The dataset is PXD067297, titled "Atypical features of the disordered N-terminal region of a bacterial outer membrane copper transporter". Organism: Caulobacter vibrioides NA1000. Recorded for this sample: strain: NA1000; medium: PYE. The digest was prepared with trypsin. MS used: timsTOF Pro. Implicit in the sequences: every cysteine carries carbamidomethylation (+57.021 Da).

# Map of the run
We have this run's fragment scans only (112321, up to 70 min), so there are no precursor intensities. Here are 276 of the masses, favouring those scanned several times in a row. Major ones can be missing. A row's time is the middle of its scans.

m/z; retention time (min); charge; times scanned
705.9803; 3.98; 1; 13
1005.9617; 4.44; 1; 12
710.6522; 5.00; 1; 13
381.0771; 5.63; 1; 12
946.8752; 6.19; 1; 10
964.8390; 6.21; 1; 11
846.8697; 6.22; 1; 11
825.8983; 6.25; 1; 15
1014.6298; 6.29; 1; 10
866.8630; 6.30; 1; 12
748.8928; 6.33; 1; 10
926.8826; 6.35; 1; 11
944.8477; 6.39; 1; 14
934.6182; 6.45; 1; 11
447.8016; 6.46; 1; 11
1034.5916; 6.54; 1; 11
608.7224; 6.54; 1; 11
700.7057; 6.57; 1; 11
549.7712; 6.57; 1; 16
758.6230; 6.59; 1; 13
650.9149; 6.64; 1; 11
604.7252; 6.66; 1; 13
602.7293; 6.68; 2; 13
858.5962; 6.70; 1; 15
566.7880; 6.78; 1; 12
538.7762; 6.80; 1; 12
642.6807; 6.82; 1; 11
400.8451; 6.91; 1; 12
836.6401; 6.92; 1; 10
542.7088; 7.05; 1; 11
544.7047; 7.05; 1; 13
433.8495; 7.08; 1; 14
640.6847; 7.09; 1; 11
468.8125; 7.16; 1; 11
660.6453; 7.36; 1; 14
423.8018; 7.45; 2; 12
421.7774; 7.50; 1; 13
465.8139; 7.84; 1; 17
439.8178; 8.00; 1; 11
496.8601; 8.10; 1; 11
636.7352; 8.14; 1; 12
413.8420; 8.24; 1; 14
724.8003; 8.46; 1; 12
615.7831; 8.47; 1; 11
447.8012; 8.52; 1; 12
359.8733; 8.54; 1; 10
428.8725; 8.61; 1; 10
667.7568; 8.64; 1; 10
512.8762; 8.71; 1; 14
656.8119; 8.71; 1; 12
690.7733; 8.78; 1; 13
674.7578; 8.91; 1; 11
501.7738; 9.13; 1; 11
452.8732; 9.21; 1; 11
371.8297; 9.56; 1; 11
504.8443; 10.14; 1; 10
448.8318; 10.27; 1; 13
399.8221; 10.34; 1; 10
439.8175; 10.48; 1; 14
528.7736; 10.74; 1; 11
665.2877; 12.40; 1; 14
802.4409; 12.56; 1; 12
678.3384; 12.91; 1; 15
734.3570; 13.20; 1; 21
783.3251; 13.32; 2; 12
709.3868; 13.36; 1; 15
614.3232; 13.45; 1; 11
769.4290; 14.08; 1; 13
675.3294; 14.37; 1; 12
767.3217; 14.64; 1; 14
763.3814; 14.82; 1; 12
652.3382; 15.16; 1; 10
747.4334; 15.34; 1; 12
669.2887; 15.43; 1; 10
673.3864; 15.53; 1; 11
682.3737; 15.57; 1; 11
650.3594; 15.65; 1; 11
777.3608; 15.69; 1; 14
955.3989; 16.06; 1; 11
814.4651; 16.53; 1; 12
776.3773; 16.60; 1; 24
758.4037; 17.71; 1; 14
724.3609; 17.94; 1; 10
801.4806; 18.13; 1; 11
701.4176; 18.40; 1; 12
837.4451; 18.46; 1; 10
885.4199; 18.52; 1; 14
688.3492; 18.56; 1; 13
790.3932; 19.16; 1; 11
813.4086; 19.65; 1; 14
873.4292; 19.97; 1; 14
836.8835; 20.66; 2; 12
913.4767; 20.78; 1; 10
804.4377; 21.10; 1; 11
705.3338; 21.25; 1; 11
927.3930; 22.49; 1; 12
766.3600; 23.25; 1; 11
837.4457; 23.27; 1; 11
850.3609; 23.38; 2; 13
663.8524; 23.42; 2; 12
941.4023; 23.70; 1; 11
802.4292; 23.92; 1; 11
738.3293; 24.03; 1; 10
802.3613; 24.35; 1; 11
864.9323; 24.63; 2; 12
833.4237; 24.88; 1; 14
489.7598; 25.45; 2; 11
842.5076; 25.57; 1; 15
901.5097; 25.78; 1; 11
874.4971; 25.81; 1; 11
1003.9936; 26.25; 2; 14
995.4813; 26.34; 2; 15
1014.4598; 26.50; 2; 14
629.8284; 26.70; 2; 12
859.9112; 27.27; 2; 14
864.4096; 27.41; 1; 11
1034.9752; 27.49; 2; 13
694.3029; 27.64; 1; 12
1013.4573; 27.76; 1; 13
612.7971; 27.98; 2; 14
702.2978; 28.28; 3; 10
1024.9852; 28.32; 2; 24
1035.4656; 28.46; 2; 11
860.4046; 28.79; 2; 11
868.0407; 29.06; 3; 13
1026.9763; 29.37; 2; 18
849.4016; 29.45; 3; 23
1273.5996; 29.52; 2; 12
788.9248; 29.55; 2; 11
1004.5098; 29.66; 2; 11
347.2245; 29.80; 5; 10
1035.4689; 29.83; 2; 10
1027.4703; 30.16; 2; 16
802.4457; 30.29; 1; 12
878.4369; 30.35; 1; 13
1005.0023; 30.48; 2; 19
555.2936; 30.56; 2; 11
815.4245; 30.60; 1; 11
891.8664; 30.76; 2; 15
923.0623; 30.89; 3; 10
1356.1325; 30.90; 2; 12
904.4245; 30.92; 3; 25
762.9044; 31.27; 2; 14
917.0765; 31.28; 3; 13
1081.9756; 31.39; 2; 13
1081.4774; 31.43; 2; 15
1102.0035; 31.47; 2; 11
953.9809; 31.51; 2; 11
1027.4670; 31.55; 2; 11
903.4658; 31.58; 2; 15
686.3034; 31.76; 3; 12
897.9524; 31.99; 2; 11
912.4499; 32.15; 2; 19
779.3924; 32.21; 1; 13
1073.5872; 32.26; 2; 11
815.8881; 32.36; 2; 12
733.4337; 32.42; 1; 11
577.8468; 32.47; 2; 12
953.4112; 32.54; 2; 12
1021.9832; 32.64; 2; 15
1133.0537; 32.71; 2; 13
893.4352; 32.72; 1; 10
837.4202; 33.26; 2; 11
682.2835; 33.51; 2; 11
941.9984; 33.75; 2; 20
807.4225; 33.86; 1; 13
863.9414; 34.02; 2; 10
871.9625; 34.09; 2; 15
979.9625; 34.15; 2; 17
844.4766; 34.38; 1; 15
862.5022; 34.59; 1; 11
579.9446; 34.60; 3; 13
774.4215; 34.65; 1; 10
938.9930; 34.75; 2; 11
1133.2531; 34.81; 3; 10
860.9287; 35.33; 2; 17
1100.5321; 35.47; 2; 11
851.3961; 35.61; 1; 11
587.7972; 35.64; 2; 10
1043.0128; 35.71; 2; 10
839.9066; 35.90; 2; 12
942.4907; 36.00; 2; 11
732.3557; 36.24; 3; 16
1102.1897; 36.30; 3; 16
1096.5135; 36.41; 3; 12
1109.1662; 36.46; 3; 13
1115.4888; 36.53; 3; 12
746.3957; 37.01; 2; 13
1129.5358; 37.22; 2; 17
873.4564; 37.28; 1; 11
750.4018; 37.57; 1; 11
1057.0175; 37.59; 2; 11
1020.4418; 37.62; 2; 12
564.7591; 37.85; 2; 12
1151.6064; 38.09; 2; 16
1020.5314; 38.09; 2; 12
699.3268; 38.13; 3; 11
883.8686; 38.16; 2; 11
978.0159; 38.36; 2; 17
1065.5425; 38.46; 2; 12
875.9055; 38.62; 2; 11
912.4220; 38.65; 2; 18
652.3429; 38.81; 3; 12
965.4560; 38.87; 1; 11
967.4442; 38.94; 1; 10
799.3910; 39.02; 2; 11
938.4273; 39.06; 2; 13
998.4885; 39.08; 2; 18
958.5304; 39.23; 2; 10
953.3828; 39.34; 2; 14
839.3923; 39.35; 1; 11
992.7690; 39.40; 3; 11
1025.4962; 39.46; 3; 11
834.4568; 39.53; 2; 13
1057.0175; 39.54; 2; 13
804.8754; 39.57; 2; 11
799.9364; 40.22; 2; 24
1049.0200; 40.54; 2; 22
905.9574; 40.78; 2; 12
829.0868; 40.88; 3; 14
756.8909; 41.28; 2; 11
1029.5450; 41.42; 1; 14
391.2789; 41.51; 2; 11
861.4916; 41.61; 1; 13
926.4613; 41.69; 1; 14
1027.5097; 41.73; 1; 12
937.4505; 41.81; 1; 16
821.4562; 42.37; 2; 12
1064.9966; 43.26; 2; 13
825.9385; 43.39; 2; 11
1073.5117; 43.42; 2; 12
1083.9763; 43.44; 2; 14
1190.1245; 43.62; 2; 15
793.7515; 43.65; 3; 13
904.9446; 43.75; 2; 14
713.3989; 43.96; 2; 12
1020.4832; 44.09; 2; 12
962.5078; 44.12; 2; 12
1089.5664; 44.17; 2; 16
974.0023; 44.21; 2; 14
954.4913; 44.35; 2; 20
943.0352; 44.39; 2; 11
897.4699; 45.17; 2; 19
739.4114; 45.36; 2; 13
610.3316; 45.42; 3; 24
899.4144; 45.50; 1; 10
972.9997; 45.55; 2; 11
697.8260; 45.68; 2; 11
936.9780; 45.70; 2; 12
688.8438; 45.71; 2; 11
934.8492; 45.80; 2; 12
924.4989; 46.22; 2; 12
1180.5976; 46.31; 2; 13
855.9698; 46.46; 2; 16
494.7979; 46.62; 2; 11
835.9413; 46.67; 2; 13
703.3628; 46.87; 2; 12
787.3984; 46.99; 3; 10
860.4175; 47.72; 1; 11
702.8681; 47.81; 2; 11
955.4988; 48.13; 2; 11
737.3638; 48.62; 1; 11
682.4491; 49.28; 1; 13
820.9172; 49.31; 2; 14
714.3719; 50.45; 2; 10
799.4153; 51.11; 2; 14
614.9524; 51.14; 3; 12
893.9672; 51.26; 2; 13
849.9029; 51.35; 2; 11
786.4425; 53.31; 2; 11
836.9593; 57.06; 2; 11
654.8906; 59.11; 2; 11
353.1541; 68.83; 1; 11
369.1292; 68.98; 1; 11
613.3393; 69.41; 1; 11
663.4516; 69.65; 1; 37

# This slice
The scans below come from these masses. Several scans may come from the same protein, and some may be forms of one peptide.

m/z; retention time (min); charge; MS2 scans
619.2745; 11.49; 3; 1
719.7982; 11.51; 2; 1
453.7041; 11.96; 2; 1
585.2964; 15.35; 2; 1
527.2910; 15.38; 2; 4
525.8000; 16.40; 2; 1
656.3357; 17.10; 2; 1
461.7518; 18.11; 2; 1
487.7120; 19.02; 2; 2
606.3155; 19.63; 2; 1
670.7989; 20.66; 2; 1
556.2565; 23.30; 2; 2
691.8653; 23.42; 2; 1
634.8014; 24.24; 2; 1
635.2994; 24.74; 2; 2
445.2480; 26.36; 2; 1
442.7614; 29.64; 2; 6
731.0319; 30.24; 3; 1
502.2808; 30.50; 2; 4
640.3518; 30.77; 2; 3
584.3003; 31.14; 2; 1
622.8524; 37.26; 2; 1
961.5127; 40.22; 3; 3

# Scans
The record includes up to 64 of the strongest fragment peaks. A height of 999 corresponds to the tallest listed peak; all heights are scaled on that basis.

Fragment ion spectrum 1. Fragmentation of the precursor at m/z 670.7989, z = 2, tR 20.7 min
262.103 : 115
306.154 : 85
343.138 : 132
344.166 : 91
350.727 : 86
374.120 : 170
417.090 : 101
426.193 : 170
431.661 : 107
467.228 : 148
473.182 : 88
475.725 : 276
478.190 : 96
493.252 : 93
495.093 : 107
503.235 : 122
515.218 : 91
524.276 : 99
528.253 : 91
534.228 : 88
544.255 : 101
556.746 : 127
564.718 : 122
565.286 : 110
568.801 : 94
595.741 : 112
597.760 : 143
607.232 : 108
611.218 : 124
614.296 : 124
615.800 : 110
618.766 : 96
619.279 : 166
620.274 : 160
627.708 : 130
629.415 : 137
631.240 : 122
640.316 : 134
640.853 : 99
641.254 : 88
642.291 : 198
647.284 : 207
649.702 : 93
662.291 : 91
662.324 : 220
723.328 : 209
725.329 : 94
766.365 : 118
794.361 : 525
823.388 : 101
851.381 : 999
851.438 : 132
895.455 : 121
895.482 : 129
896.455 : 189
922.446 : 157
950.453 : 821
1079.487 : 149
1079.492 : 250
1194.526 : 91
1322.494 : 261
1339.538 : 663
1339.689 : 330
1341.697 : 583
Shortlist:
* RGMASGYAGVENE - 0.99
Peak assignments: y2 (262.10), y3-17 (374.12), b9(2+) (426.19), y4-17 (473.18), b10(2+) (475.73), b5 (503.24), prec-17(2+) (662.29), b7 (723.33), a8 (766.37), b8 (794.36), a9 (823.39), b9 (851.38), b10 (950.45), b11 (1079.49)

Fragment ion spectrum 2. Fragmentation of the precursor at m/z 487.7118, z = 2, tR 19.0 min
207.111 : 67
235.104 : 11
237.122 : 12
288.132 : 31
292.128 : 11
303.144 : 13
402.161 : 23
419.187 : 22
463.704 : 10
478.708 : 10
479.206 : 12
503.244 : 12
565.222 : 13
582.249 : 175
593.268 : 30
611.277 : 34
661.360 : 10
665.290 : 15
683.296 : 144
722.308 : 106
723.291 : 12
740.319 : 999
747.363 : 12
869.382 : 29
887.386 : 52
Shortlist:
* FSEDSYAR - 0.35
Peak assignments: a2 (207.11), b2 (235.10), prec-18(2+) (478.71), prec-17(2+) (479.21), y5-18 (593.27), y5 (611.28), y6-18 (722.31), y6-17 (723.29), y6 (740.32)

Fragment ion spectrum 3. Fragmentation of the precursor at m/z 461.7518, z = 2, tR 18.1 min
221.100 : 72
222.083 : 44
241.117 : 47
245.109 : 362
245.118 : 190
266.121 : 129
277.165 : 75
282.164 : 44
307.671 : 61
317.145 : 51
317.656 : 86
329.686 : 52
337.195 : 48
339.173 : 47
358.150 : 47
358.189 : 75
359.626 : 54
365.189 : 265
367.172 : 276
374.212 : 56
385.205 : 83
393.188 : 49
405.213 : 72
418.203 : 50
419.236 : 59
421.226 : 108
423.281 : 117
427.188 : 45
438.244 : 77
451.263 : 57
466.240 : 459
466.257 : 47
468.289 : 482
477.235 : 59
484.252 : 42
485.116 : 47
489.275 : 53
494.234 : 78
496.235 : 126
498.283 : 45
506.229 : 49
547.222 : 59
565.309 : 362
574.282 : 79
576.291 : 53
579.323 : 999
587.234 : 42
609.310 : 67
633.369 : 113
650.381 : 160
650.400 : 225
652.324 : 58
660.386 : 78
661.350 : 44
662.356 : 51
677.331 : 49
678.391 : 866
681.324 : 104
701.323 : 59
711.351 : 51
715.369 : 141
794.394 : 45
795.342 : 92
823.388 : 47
Shortlist:
* IVTHQVPE - 0.90
Peak assignments: y2 (245.11), internal HQV (365.19), internal THQ (367.17), y7(2+) (405.21), b4 (451.26), internal VTHQ (466.24), b5 (579.32), y5 (609.31), a6 (650.40), b6-18 (660.39), b6 (678.39)

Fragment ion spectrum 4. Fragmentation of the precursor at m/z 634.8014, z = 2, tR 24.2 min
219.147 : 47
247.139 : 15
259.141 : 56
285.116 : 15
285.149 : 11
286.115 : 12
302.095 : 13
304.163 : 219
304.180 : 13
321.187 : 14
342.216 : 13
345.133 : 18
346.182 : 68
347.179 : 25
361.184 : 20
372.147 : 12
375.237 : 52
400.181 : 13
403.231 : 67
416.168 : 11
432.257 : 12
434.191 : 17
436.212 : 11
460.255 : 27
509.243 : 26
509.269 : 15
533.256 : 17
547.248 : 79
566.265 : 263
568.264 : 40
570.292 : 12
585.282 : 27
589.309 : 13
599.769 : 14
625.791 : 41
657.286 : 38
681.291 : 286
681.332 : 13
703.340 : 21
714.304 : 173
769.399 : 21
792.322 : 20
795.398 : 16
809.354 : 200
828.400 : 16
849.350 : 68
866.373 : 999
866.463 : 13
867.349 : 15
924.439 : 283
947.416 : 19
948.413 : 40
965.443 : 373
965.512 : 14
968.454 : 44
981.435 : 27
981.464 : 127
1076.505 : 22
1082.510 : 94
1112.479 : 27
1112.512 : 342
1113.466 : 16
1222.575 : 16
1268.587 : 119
Shortlist:
* GVFVGQDGYGNR - 0.99
Peak assignments: b3 (304.16), y3 (346.18), a4 (375.24), internal VGQD (400.18), b4 (403.23), a5 (432.26), b5 (460.26), y4 (509.24), y5 (566.27), prec-18(2+) (625.79), y6 (681.29), b7 (703.34), y7-17 (792.32), y7 (809.35), y8-17 (849.35), y8 (866.37), y9-18 (947.42), y9-17 (948.41), y9 (965.44), y10 (1112.51)

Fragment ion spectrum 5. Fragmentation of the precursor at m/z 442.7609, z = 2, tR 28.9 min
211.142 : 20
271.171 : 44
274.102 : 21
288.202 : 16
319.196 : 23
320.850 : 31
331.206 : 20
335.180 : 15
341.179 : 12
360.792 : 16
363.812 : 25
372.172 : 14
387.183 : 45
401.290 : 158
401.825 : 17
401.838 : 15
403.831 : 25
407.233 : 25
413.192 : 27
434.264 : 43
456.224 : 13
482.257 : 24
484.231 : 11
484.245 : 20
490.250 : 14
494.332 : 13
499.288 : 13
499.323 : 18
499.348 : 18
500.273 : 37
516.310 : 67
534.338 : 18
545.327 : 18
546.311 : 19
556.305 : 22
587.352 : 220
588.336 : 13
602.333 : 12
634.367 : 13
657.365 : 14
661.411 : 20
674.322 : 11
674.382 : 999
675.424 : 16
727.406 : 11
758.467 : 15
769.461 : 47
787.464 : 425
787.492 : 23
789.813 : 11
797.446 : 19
Shortlist:
* PLSADIIR - 0.99
Peak assignments: b2 (211.14), internal SAD (274.10), y2 (288.20), y3 (401.29), b5 (484.25), y4-17 (499.29), y4 (516.31), y5 (587.35), y6-17 (657.37), y6 (674.38), y7-18 (769.46), y7 (787.46)

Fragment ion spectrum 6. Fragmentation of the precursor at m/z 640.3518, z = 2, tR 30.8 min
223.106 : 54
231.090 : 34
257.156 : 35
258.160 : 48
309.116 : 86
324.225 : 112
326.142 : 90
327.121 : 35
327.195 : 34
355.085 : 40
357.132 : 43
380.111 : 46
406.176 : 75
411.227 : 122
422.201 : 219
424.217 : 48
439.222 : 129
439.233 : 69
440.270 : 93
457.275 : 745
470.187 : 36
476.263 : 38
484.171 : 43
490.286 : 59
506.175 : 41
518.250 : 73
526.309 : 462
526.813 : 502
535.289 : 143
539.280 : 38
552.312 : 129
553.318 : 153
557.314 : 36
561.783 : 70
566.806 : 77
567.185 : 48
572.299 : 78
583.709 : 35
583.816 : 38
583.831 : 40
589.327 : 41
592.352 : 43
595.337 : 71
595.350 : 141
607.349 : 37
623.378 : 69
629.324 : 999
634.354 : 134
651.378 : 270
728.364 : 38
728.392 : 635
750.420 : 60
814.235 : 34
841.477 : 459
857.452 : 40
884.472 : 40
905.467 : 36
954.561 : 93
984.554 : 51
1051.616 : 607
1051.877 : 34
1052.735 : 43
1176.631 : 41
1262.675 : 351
Shortlist:
* NNPLLVGDPGVGK - 0.99
Peak assignments: b3-17 (309.12), internal PLL (324.23), b3 (326.14), b4-17 (422.20), b4 (439.23), y5 (457.28), y11(2+) (526.31), y11(2+) M+1 (526.81), b5-17 (535.29), b5 (552.31), y6 (572.30), y7 (629.32), b6-17 (634.35), b6 (651.38), y8 (728.39), y9 (841.48), y10 (954.56), y11 (1051.62)

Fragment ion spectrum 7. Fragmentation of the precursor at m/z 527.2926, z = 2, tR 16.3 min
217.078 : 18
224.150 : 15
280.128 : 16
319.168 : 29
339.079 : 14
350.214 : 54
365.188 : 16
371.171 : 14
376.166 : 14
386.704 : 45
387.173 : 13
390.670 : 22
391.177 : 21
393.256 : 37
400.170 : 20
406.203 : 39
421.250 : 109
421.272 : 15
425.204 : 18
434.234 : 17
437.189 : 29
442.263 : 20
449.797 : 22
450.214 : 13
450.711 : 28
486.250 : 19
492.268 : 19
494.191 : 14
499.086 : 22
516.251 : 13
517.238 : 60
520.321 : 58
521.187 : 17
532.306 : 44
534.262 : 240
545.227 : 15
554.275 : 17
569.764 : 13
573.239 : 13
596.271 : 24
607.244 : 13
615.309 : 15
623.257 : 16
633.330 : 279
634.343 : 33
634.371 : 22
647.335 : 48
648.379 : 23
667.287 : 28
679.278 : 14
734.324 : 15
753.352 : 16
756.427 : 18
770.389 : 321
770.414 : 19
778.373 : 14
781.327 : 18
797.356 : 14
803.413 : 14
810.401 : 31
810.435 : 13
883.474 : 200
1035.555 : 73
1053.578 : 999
Shortlist:
* AVIHVQSSGR - 0.99
Peak assignments: y3 (319.17), internal VIH (350.21), a4 (393.26), y4 (406.20), b4 (421.25), y5-18 (516.25), y5-17 (517.24), b5 (520.32), y5 (534.26), y6-18 (615.31), y6 (633.33), b6 (648.38), y7-17 (753.35), y7 (770.39), y8 (883.47), prec (1053.58)

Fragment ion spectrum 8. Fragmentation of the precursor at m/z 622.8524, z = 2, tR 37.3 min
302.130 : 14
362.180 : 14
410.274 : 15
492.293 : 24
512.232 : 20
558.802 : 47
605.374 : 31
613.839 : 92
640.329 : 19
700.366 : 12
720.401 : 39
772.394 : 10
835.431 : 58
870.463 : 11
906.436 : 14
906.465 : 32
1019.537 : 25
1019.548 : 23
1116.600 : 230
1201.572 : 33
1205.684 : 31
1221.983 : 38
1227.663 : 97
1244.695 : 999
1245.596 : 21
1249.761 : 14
Shortlist:
* KPLADDILFGR - 0.99
Peak assignments: y3-17 (362.18), b4 (410.27), y4 (492.29), internal PLADD (512.23), y10(2+) (558.80), y5 (605.37), b6 (640.33), y6 (720.40), y7 (835.43), y8 (906.47), y9 (1019.55), y10 (1116.60), prec (1244.70)

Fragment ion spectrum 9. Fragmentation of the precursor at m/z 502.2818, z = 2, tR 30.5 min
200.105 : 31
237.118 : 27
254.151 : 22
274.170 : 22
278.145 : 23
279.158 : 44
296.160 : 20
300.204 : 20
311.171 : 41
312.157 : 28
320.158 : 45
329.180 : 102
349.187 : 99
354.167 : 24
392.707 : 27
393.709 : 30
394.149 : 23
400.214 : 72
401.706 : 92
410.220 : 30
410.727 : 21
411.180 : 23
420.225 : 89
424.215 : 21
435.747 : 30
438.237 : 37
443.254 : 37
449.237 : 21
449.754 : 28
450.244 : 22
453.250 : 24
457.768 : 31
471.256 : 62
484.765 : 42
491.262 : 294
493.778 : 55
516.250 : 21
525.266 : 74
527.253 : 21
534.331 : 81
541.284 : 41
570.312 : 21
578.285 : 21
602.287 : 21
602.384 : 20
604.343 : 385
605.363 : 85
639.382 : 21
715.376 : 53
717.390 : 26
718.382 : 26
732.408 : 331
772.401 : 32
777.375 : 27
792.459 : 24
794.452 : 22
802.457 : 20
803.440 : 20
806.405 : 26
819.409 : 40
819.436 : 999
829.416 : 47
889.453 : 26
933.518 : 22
Shortlist:
* ALSQLAAAMK - 0.99
Peak assignments: b3-18 (254.15), internal LSQ-18 (311.17), internal LSQ (329.18), y3 (349.19), b4 (400.21), y8-17(2+) (401.71), y8(2+) (410.22), y4 (420.23), y5 (491.26), y6 (604.34), y7-17 (715.38), y7 (732.41), y8 (819.44)

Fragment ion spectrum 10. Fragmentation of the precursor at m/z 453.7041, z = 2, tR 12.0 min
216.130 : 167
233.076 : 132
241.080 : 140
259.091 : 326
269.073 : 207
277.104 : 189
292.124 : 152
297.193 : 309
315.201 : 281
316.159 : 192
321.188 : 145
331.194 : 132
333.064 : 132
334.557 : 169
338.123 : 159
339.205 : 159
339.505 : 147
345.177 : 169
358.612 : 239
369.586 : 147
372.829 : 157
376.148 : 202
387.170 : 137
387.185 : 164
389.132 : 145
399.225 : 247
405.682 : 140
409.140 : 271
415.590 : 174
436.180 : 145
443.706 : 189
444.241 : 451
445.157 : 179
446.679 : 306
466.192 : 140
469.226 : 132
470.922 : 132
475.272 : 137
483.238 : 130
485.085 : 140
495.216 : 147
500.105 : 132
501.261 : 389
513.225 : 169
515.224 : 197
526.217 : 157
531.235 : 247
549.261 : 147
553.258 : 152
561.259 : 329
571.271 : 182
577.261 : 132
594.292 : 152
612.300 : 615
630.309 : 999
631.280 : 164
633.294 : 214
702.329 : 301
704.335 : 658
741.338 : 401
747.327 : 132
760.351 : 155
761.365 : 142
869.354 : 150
Shortlist:
* SKVEGEEE - 0.90
Peak assignments: b2 (216.13), y2-18 (259.09), y2 (277.10), b3-18 (297.19), b3 (315.20), b4 (444.24), y4-18 (445.16), b5 (501.26), b6-18 (612.30), b6 (630.31), b7-18 (741.34)

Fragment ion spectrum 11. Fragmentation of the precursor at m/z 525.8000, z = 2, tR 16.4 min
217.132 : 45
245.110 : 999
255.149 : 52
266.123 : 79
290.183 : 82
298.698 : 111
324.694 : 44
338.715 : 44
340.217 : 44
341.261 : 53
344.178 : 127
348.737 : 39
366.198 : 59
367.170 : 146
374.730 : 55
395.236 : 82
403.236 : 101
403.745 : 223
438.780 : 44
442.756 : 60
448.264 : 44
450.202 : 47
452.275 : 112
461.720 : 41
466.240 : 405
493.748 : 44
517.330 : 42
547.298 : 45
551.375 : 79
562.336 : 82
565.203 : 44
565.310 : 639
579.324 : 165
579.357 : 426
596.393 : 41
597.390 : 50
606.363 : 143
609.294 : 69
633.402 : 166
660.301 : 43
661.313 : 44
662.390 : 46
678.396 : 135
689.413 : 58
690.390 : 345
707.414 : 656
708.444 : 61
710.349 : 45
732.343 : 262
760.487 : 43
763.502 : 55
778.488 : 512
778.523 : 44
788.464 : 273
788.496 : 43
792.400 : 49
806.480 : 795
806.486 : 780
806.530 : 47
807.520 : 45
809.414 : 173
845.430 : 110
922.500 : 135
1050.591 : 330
Against scan 3, this peptide measures about 128.10 Da heavier. Recurring here: that scan's y2. Shifted by that mass: that scan's b4 to 579.36 (b5 here), b5 to 707.41 (b6 here), b6 to 806.49 (b7 here).
Shortlist:
* KIVTHQVPE - 0.99
Peak assignments: y2 (245.11), internal HQ (266.12), b5(2+) (290.18), b3 (341.26), y3 (344.18), internal THQ (367.17), b7-17(2+) (395.24), b7(2+) (403.75), b8(2+) (452.28), internal VTHQ (466.24), b5-17 (562.34), b5 (579.36), y5 (609.29), b6-18 (689.41), b6-17 (690.39), b6 (707.41), y6 (710.35), a7 (778.49), b7-18 (788.46), y7-17 (792.40), b7 (806.49), y7 (809.41), y8 (922.50), prec (1050.59)

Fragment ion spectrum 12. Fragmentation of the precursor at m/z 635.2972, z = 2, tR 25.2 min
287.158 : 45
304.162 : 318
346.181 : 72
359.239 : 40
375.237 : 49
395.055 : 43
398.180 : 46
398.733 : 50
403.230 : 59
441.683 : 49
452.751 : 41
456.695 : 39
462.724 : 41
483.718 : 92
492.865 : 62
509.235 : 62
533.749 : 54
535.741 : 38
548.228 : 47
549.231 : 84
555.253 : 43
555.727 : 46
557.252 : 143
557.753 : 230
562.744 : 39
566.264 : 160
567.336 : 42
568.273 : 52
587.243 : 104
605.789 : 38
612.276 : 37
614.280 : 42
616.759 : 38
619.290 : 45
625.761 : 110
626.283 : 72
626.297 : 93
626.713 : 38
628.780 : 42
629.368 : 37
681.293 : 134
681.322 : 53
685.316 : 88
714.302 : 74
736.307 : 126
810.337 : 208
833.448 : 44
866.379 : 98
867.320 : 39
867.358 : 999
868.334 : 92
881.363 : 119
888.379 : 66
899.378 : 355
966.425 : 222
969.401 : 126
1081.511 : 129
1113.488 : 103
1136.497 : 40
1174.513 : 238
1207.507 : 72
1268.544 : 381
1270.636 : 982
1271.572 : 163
Against scan 4, the neutral mass is about 0.99 Da heavier. Recurring here: scan 4's b3, b4, y3, y5 and y6. Shifted by that mass: scan 4's y7 to 810.34, y8 to 867.36, y9 to 966.43, y10 to 1113.49.
Shortlist:
* GVFVGQ(+0.98)DGYGNR - 0.99
Peak assignments: b3 (304.16), y3 (346.18), a4 (375.24), b4 (403.23), y9(2+) (483.72), y5-17 (549.23), y10(2+) (557.25), y5 (566.26), prec-18(2+) (626.30), y6 (681.29), y7 (810.34), y8 (867.36), y9 (966.43), y10 (1113.49)

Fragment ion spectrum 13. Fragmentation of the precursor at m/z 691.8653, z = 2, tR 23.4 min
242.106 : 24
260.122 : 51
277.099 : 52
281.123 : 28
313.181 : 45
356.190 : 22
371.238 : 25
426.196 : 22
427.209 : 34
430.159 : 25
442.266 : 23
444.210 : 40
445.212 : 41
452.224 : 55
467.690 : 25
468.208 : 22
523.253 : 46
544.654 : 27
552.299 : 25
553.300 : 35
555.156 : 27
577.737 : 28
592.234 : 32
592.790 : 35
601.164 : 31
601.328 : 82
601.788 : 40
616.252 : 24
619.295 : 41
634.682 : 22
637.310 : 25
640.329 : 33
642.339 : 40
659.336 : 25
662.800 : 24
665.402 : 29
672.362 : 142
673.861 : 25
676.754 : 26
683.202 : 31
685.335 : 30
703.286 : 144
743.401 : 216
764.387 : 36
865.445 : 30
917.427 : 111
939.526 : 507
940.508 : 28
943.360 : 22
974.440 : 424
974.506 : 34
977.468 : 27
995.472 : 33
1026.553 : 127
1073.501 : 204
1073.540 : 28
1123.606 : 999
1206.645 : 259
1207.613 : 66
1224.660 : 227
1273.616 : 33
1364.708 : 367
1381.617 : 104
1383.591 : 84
Shortlist:
* TGTPSPVAATEPVR - 0.99
Peak assignments: b3 (260.12), y3 (371.24), b5-18 (426.20), b5 (444.21), b6-18 (523.25), y11-18(2+) (553.30), y5 (601.33), b7 (640.33), y6 (672.36), y7 (743.40), b9-18 (764.39), b10-18 (865.45), y9 (939.53), y10 (1026.55), y11 (1123.61), y12-18 (1206.65), y12-17 (1207.61), y12 (1224.66)

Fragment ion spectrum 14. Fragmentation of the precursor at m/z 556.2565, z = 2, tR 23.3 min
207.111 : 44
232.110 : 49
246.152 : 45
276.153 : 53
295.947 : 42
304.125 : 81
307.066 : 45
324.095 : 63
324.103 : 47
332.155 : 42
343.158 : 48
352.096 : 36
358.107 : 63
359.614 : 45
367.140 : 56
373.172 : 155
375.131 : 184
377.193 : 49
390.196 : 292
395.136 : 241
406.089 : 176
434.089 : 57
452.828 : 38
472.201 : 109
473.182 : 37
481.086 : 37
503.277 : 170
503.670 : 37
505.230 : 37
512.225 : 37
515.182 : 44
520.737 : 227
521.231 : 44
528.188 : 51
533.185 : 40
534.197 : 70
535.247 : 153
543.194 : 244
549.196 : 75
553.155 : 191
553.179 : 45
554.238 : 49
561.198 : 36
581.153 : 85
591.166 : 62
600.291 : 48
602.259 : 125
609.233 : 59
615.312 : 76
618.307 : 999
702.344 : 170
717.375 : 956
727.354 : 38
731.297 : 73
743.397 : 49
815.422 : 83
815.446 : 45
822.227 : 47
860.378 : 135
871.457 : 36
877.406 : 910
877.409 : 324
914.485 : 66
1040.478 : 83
Shortlist:
* AYCVDLNEK - 0.99
Peak assignments: a2 (207.11), y2 (276.15), internal DLN (343.16), a3 (367.14), y3-17 (373.17), internal CVD (375.13), y3 (390.20), b3 (395.14), internal DLNE (472.20), y4 (503.28), y8-17(2+) (512.23), y8(2+) (520.74), y5-18 (600.29), b5 (609.23), y5 (618.31), y6 (717.38), y7-17 (860.38), y7 (877.41), y8 (1040.48)

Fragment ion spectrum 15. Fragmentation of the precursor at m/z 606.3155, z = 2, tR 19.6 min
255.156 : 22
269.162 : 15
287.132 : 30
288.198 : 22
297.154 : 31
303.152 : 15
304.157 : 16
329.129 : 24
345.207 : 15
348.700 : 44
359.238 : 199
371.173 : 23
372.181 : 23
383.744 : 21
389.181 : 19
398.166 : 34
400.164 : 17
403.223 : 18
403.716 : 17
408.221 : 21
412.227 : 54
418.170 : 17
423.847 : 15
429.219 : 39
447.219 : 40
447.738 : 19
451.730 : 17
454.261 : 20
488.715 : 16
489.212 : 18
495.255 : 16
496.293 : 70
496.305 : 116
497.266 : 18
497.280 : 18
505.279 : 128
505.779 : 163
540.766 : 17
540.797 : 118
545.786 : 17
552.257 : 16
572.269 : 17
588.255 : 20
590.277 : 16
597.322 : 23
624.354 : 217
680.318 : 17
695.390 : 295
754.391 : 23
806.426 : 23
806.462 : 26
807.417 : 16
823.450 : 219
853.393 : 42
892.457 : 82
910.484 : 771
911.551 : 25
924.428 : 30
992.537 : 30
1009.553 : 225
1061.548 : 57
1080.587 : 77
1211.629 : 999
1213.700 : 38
Shortlist:
* MAVSQAQHALR - 0.99
Peak assignments: internal SQA (287.13), y2 (288.20), y3 (359.24), b4-18 (371.17), b4 (389.18), y7-17(2+) (403.72), y7(2+) (412.23), y4 (496.31), y9(2+) (505.28), y10(2+) (540.80), y5 (624.35), y6 (695.39), y7-17 (806.43), y7 (823.45), b8 (853.39), y8-18 (892.46), y8 (910.48), b9 (924.43), y9-17 (992.54), y9 (1009.55), y10 (1080.59), prec (1211.63)

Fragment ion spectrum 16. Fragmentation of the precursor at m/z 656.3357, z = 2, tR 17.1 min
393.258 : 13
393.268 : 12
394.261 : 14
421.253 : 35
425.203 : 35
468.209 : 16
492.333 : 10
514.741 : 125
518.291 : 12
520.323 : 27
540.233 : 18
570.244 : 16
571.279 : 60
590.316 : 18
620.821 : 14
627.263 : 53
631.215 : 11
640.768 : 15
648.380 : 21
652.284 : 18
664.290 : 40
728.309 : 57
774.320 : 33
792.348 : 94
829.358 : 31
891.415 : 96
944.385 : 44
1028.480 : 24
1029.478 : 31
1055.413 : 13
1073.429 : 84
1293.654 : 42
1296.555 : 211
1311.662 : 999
Compared with scan 7, this peptide measures about 258.09 Da heavier. Recurring here: scan 7's b4, b5 and b6. Shifted by that mass: that scan's y4 to 664.29 (y6 here), y5 to 792.35 (y7 here), y6 to 891.42 (y8 here), y7 to 1028.48 (y9 here).
Shortlist:
* AVIHVQSSGREE - 0.99
Peak assignments: a4 (393.26), b4 (421.25), y9(2+) (514.74), b10(2+) (518.29), b5 (520.32), y10(2+) (571.28), y11(2+) (620.82), b6 (648.38), y6 (664.29), y7 (792.35), y8 (891.42), y9 (1028.48), y9 M+1 (1029.48), prec (1311.66)

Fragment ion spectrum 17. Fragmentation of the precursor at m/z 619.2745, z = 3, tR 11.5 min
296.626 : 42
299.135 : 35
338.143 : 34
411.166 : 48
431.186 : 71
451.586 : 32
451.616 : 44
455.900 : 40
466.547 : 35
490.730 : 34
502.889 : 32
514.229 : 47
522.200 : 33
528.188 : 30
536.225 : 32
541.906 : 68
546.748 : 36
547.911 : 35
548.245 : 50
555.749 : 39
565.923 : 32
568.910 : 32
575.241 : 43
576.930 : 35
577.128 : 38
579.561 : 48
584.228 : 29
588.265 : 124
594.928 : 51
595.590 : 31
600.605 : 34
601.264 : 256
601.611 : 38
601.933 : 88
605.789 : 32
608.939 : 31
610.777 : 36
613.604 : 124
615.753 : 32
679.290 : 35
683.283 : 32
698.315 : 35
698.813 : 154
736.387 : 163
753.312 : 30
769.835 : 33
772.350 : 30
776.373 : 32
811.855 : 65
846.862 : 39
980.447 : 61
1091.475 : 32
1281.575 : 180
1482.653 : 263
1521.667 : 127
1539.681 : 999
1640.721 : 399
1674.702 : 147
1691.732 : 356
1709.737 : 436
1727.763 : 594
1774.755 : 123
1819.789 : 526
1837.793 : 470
Shortlist:
* GASTGSNATEEDGDKSTTK - 0.99
Peak assignments: b4-18 (299.14), y9(2+) (490.73), y10-17(2+) (546.75), b7 (575.24), prec-17(3+) (613.60), y13(2+) (698.32), y7 (736.39), y16-18(2+) (811.86), y9 (980.45), y10-18 (1091.48), y12 (1281.58), y14 (1482.65), y15-18 (1521.67), y15 (1539.68), y16 (1640.72), b18 (1709.74), y17 (1727.76)

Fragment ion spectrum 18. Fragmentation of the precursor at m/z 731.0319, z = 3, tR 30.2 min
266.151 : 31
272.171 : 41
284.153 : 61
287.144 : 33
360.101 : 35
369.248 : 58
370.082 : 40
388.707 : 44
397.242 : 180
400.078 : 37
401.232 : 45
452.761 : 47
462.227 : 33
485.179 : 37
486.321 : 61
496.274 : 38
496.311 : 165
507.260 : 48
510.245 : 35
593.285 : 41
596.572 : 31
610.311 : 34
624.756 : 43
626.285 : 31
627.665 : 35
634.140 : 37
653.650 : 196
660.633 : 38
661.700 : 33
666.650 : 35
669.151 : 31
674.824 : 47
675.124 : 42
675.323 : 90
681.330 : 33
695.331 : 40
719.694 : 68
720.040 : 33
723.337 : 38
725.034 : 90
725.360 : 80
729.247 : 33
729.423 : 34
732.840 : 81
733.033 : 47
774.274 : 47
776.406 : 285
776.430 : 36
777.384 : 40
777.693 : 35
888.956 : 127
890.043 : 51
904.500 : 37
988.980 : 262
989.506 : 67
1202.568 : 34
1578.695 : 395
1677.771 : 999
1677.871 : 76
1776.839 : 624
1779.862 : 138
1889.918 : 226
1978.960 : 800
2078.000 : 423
Shortlist:
* LTSLVVDDEEDAKPTAGFQR - 0.99
Peak assignments: internal DDE (360.10), y7(2+) (388.71), b4-18 (397.24), y8(2+) (452.76), b5-18 (496.31), y4 (507.26), y11(2+) (610.31), y12(2+) (674.82), y13-18(2+) (723.34), prec-18(3+) (725.03), prec-17(3+) (725.36), y7 (776.41), y8 (904.50), y18(2+) (988.98), y11-17 (1202.57), y14 (1578.70), y15 (1677.77), y16 (1776.84), y17 (1889.92), y19 (2078.00)

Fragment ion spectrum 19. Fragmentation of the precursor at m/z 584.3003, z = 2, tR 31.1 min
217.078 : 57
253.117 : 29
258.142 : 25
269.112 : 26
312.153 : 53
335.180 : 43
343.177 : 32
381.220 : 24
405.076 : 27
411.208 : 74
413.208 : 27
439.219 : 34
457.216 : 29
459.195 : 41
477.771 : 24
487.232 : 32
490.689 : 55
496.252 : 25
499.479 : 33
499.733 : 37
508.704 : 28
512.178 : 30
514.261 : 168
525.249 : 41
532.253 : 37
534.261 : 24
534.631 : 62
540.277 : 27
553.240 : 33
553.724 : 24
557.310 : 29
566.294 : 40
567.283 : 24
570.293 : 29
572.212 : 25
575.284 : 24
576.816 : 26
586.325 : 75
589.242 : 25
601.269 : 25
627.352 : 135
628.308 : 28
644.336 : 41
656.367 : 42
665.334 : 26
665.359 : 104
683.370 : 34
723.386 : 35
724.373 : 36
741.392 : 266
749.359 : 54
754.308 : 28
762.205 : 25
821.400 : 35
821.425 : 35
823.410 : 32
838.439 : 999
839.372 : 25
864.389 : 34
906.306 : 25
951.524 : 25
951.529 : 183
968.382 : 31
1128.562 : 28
Shortlist:
* DTLPNLTGTVH - 0.99
Peak assignments: b2 (217.08), internal GTV (258.14), b3-18 (312.15), y8-17(2+) (411.21), y4 (413.21), y5-18 (496.25), y5 (514.26), y6 (627.35), y7-18 (723.39), y7-17 (724.37), y7 (741.39), y8-17 (821.43), y8 (838.44), y9 (951.52)

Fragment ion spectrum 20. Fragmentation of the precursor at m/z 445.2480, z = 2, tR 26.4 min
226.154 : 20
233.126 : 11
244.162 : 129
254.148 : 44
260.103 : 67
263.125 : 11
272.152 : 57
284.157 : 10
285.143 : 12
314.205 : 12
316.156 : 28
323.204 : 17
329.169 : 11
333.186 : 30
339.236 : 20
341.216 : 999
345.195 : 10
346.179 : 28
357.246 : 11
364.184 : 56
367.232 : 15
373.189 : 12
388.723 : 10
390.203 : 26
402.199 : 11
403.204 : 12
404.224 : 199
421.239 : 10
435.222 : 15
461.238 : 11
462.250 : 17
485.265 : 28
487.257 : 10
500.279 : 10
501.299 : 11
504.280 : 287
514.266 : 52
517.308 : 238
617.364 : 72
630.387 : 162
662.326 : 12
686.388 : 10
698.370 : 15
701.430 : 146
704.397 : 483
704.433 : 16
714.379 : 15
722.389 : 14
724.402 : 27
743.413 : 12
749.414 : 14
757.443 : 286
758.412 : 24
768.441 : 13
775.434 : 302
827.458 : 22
Shortlist:
* MGALLAGTR - 0.99
Peak assignments: b3 (260.10), y3-17 (316.16), y3 (333.19), a4 (345.20), b4 (373.19), y4 (404.22), y5-17 (500.28), y5 (517.31), y6 (630.39), y7 (701.43)

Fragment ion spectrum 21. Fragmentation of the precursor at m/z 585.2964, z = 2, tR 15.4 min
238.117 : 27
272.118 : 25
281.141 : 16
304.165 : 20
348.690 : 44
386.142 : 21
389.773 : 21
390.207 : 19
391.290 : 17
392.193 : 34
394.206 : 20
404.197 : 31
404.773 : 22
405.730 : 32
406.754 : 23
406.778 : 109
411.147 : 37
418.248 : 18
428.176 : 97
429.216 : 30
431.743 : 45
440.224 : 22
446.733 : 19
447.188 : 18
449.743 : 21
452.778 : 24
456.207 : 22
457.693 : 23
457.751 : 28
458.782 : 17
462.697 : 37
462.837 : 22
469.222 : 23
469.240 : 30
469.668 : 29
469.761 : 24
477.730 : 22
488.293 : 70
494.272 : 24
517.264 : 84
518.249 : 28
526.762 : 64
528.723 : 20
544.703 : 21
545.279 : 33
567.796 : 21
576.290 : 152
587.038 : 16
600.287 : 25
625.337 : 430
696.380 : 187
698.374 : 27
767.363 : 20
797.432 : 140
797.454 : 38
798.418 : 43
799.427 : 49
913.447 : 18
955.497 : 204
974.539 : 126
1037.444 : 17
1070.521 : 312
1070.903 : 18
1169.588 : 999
Shortlist:
* VDGTTAHAIER - 0.85
* VDGTTAHALER - 0.15
Mass alone cannot separate the I and L versions.
Peak assignments for the leading candidate: y2 (304.17), y6(2+) (348.69), y7-18(2+) (390.21), y8(2+) (449.74), b5-18 (456.21), y9-18(2+) (469.24), y10-18(2+) (526.76), prec-18(2+) (576.29), y5 (625.34), y6 (696.38), y7 (797.43), y9 (955.50), y10 (1070.52), prec (1169.59)

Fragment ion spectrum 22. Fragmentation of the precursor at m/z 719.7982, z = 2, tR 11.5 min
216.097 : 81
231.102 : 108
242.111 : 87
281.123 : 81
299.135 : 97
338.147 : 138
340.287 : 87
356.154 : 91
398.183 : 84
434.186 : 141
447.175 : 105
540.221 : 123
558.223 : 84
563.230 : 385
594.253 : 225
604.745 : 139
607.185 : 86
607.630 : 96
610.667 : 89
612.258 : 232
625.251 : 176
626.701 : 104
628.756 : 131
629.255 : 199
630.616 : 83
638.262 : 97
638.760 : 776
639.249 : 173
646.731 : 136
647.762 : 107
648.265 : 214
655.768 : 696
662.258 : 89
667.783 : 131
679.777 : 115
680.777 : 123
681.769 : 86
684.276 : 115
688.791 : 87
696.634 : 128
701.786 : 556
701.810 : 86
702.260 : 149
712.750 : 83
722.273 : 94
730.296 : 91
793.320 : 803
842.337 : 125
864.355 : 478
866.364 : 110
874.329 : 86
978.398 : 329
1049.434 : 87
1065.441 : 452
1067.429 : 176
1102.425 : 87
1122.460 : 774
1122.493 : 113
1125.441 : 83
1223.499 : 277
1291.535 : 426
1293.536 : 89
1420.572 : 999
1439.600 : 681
Compared with scan 17, this peptide measures about 417.22 Da lighter. Shifted by that mass: that scan's y9 to 563.23 (y5 here), y12 to 864.36 (y8 here), y15 to 1122.46 (y11 here), y16 to 1223.50 (y12 here).
Shortlist:
* GASTGSNATEEDGDK - 0.99
Peak assignments: b3 (216.10), b4-18 (299.14), b5-18 (356.15), y4 (434.19), y5 (563.23), y12(2+) (612.26), b8-17 (629.26), y13(2+) (655.77), b9-17 (730.30), y7 (793.32), y8 (864.36), y9 (978.40), b12-18 (1102.43), y11 (1122.46), y12 (1223.50)

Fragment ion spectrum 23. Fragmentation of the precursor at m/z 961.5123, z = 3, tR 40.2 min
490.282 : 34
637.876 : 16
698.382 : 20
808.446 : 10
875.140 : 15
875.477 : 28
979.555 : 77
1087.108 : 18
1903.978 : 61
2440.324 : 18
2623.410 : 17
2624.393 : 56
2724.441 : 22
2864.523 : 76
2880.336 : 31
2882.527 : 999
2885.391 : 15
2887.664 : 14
Shortlist:
* TGTPSPVAATEPVRDEPVVPAIPETPVR - 0.60
Peak assignments: y9(2+) (490.28), y12(2+) (637.88), y6 (698.38), y25(3+) (875.14), y25(3+) M+1 (875.48), y9 (979.56), b19 (1903.98), y25 (2623.41), y26 (2724.44), prec (2882.53)

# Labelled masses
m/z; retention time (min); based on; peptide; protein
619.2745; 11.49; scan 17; GASTGSNATEEDGDKSTTK; clpA
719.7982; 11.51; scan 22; GASTGSNATEEDGDK; clpA
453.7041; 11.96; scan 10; SKVEGEEE; clpA
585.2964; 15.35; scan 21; VDGTTAHAIER; Glycosyltransferase family 99 protein WbsX (A0A0H3C4C1)
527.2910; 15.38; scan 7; AVIHVQSSGR; clpA
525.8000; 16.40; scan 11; KIVTHQVPE; clpA
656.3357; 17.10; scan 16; AVIHVQSSGREE; clpA
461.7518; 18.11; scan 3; IVTHQVPE; clpA
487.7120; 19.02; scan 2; FSEDSYAR (only a guess); Glycosyltransferase family 99 protein WbsX (A0A0H3C4C1), if the peptide is right
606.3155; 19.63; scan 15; MAVSQAQHALR; NAD(P) transhydrogenase subunit beta (A0A0H3CEU9)
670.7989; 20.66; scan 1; RGMASGYAGVENE; NAD(P) transhydrogenase subunit beta (A0A0H3CEU9)
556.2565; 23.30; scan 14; AYCVDLNEK; clpA
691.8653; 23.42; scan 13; TGTPSPVAATEPVR; nuoD
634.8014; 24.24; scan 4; GVFVGQDGYGNR; NADH dehydrogenase (A0A0H3C8M7)
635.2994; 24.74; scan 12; GVFVGQ(+0.98)DGYGNR; NADH dehydrogenase (A0A0H3C8M7)
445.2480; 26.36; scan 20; MGALLAGTR; clpA
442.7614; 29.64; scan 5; PLSADIIR; clpA
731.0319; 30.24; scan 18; LTSLVVDDEEDAKPTAGFQR; clpA
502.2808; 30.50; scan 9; ALSQLAAAMK; clpA
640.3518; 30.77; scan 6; NNPLLVGDPGVGK; clpA
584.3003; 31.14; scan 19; DTLPNLTGTVH; NADH dehydrogenase (A0A0H3C8M7)
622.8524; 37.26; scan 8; KPLADDILFGR; clpA
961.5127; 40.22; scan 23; TGTPSPVAATEPVRDEPVVPAIPETPVR (uncertain); nuoD, if the peptide is right

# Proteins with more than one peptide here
- Scans 1 and 15: 2 peptides of NAD(P) transhydrogenase subunit beta (CCNA_03412, A0A0H3CEU9). These scans cover residues 327-337 and 435-447 of its 472 residues.
- Scans 3, 5, 6, 7, 8, 9, 10, 11, 14, 16, 17, 18, 20 and 22: 14 peptides of ATP-dependent clp protease ATP-binding subunit ClpA (clpA, A0A0H3C9D6). These scans cover residues 68-87, 92-103, 157-175, 183-191, 220-232, 242-250, 262-270, 478-487, 634-641, 664-671 and 726-736 of its 776 residues.
- Scans 4, 12 and 19: 2 peptides of NADH dehydrogenase (CCNA_01964, A0A0H3C8M7). These scans cover residues 24-35 and 94-104 of its 131 residues.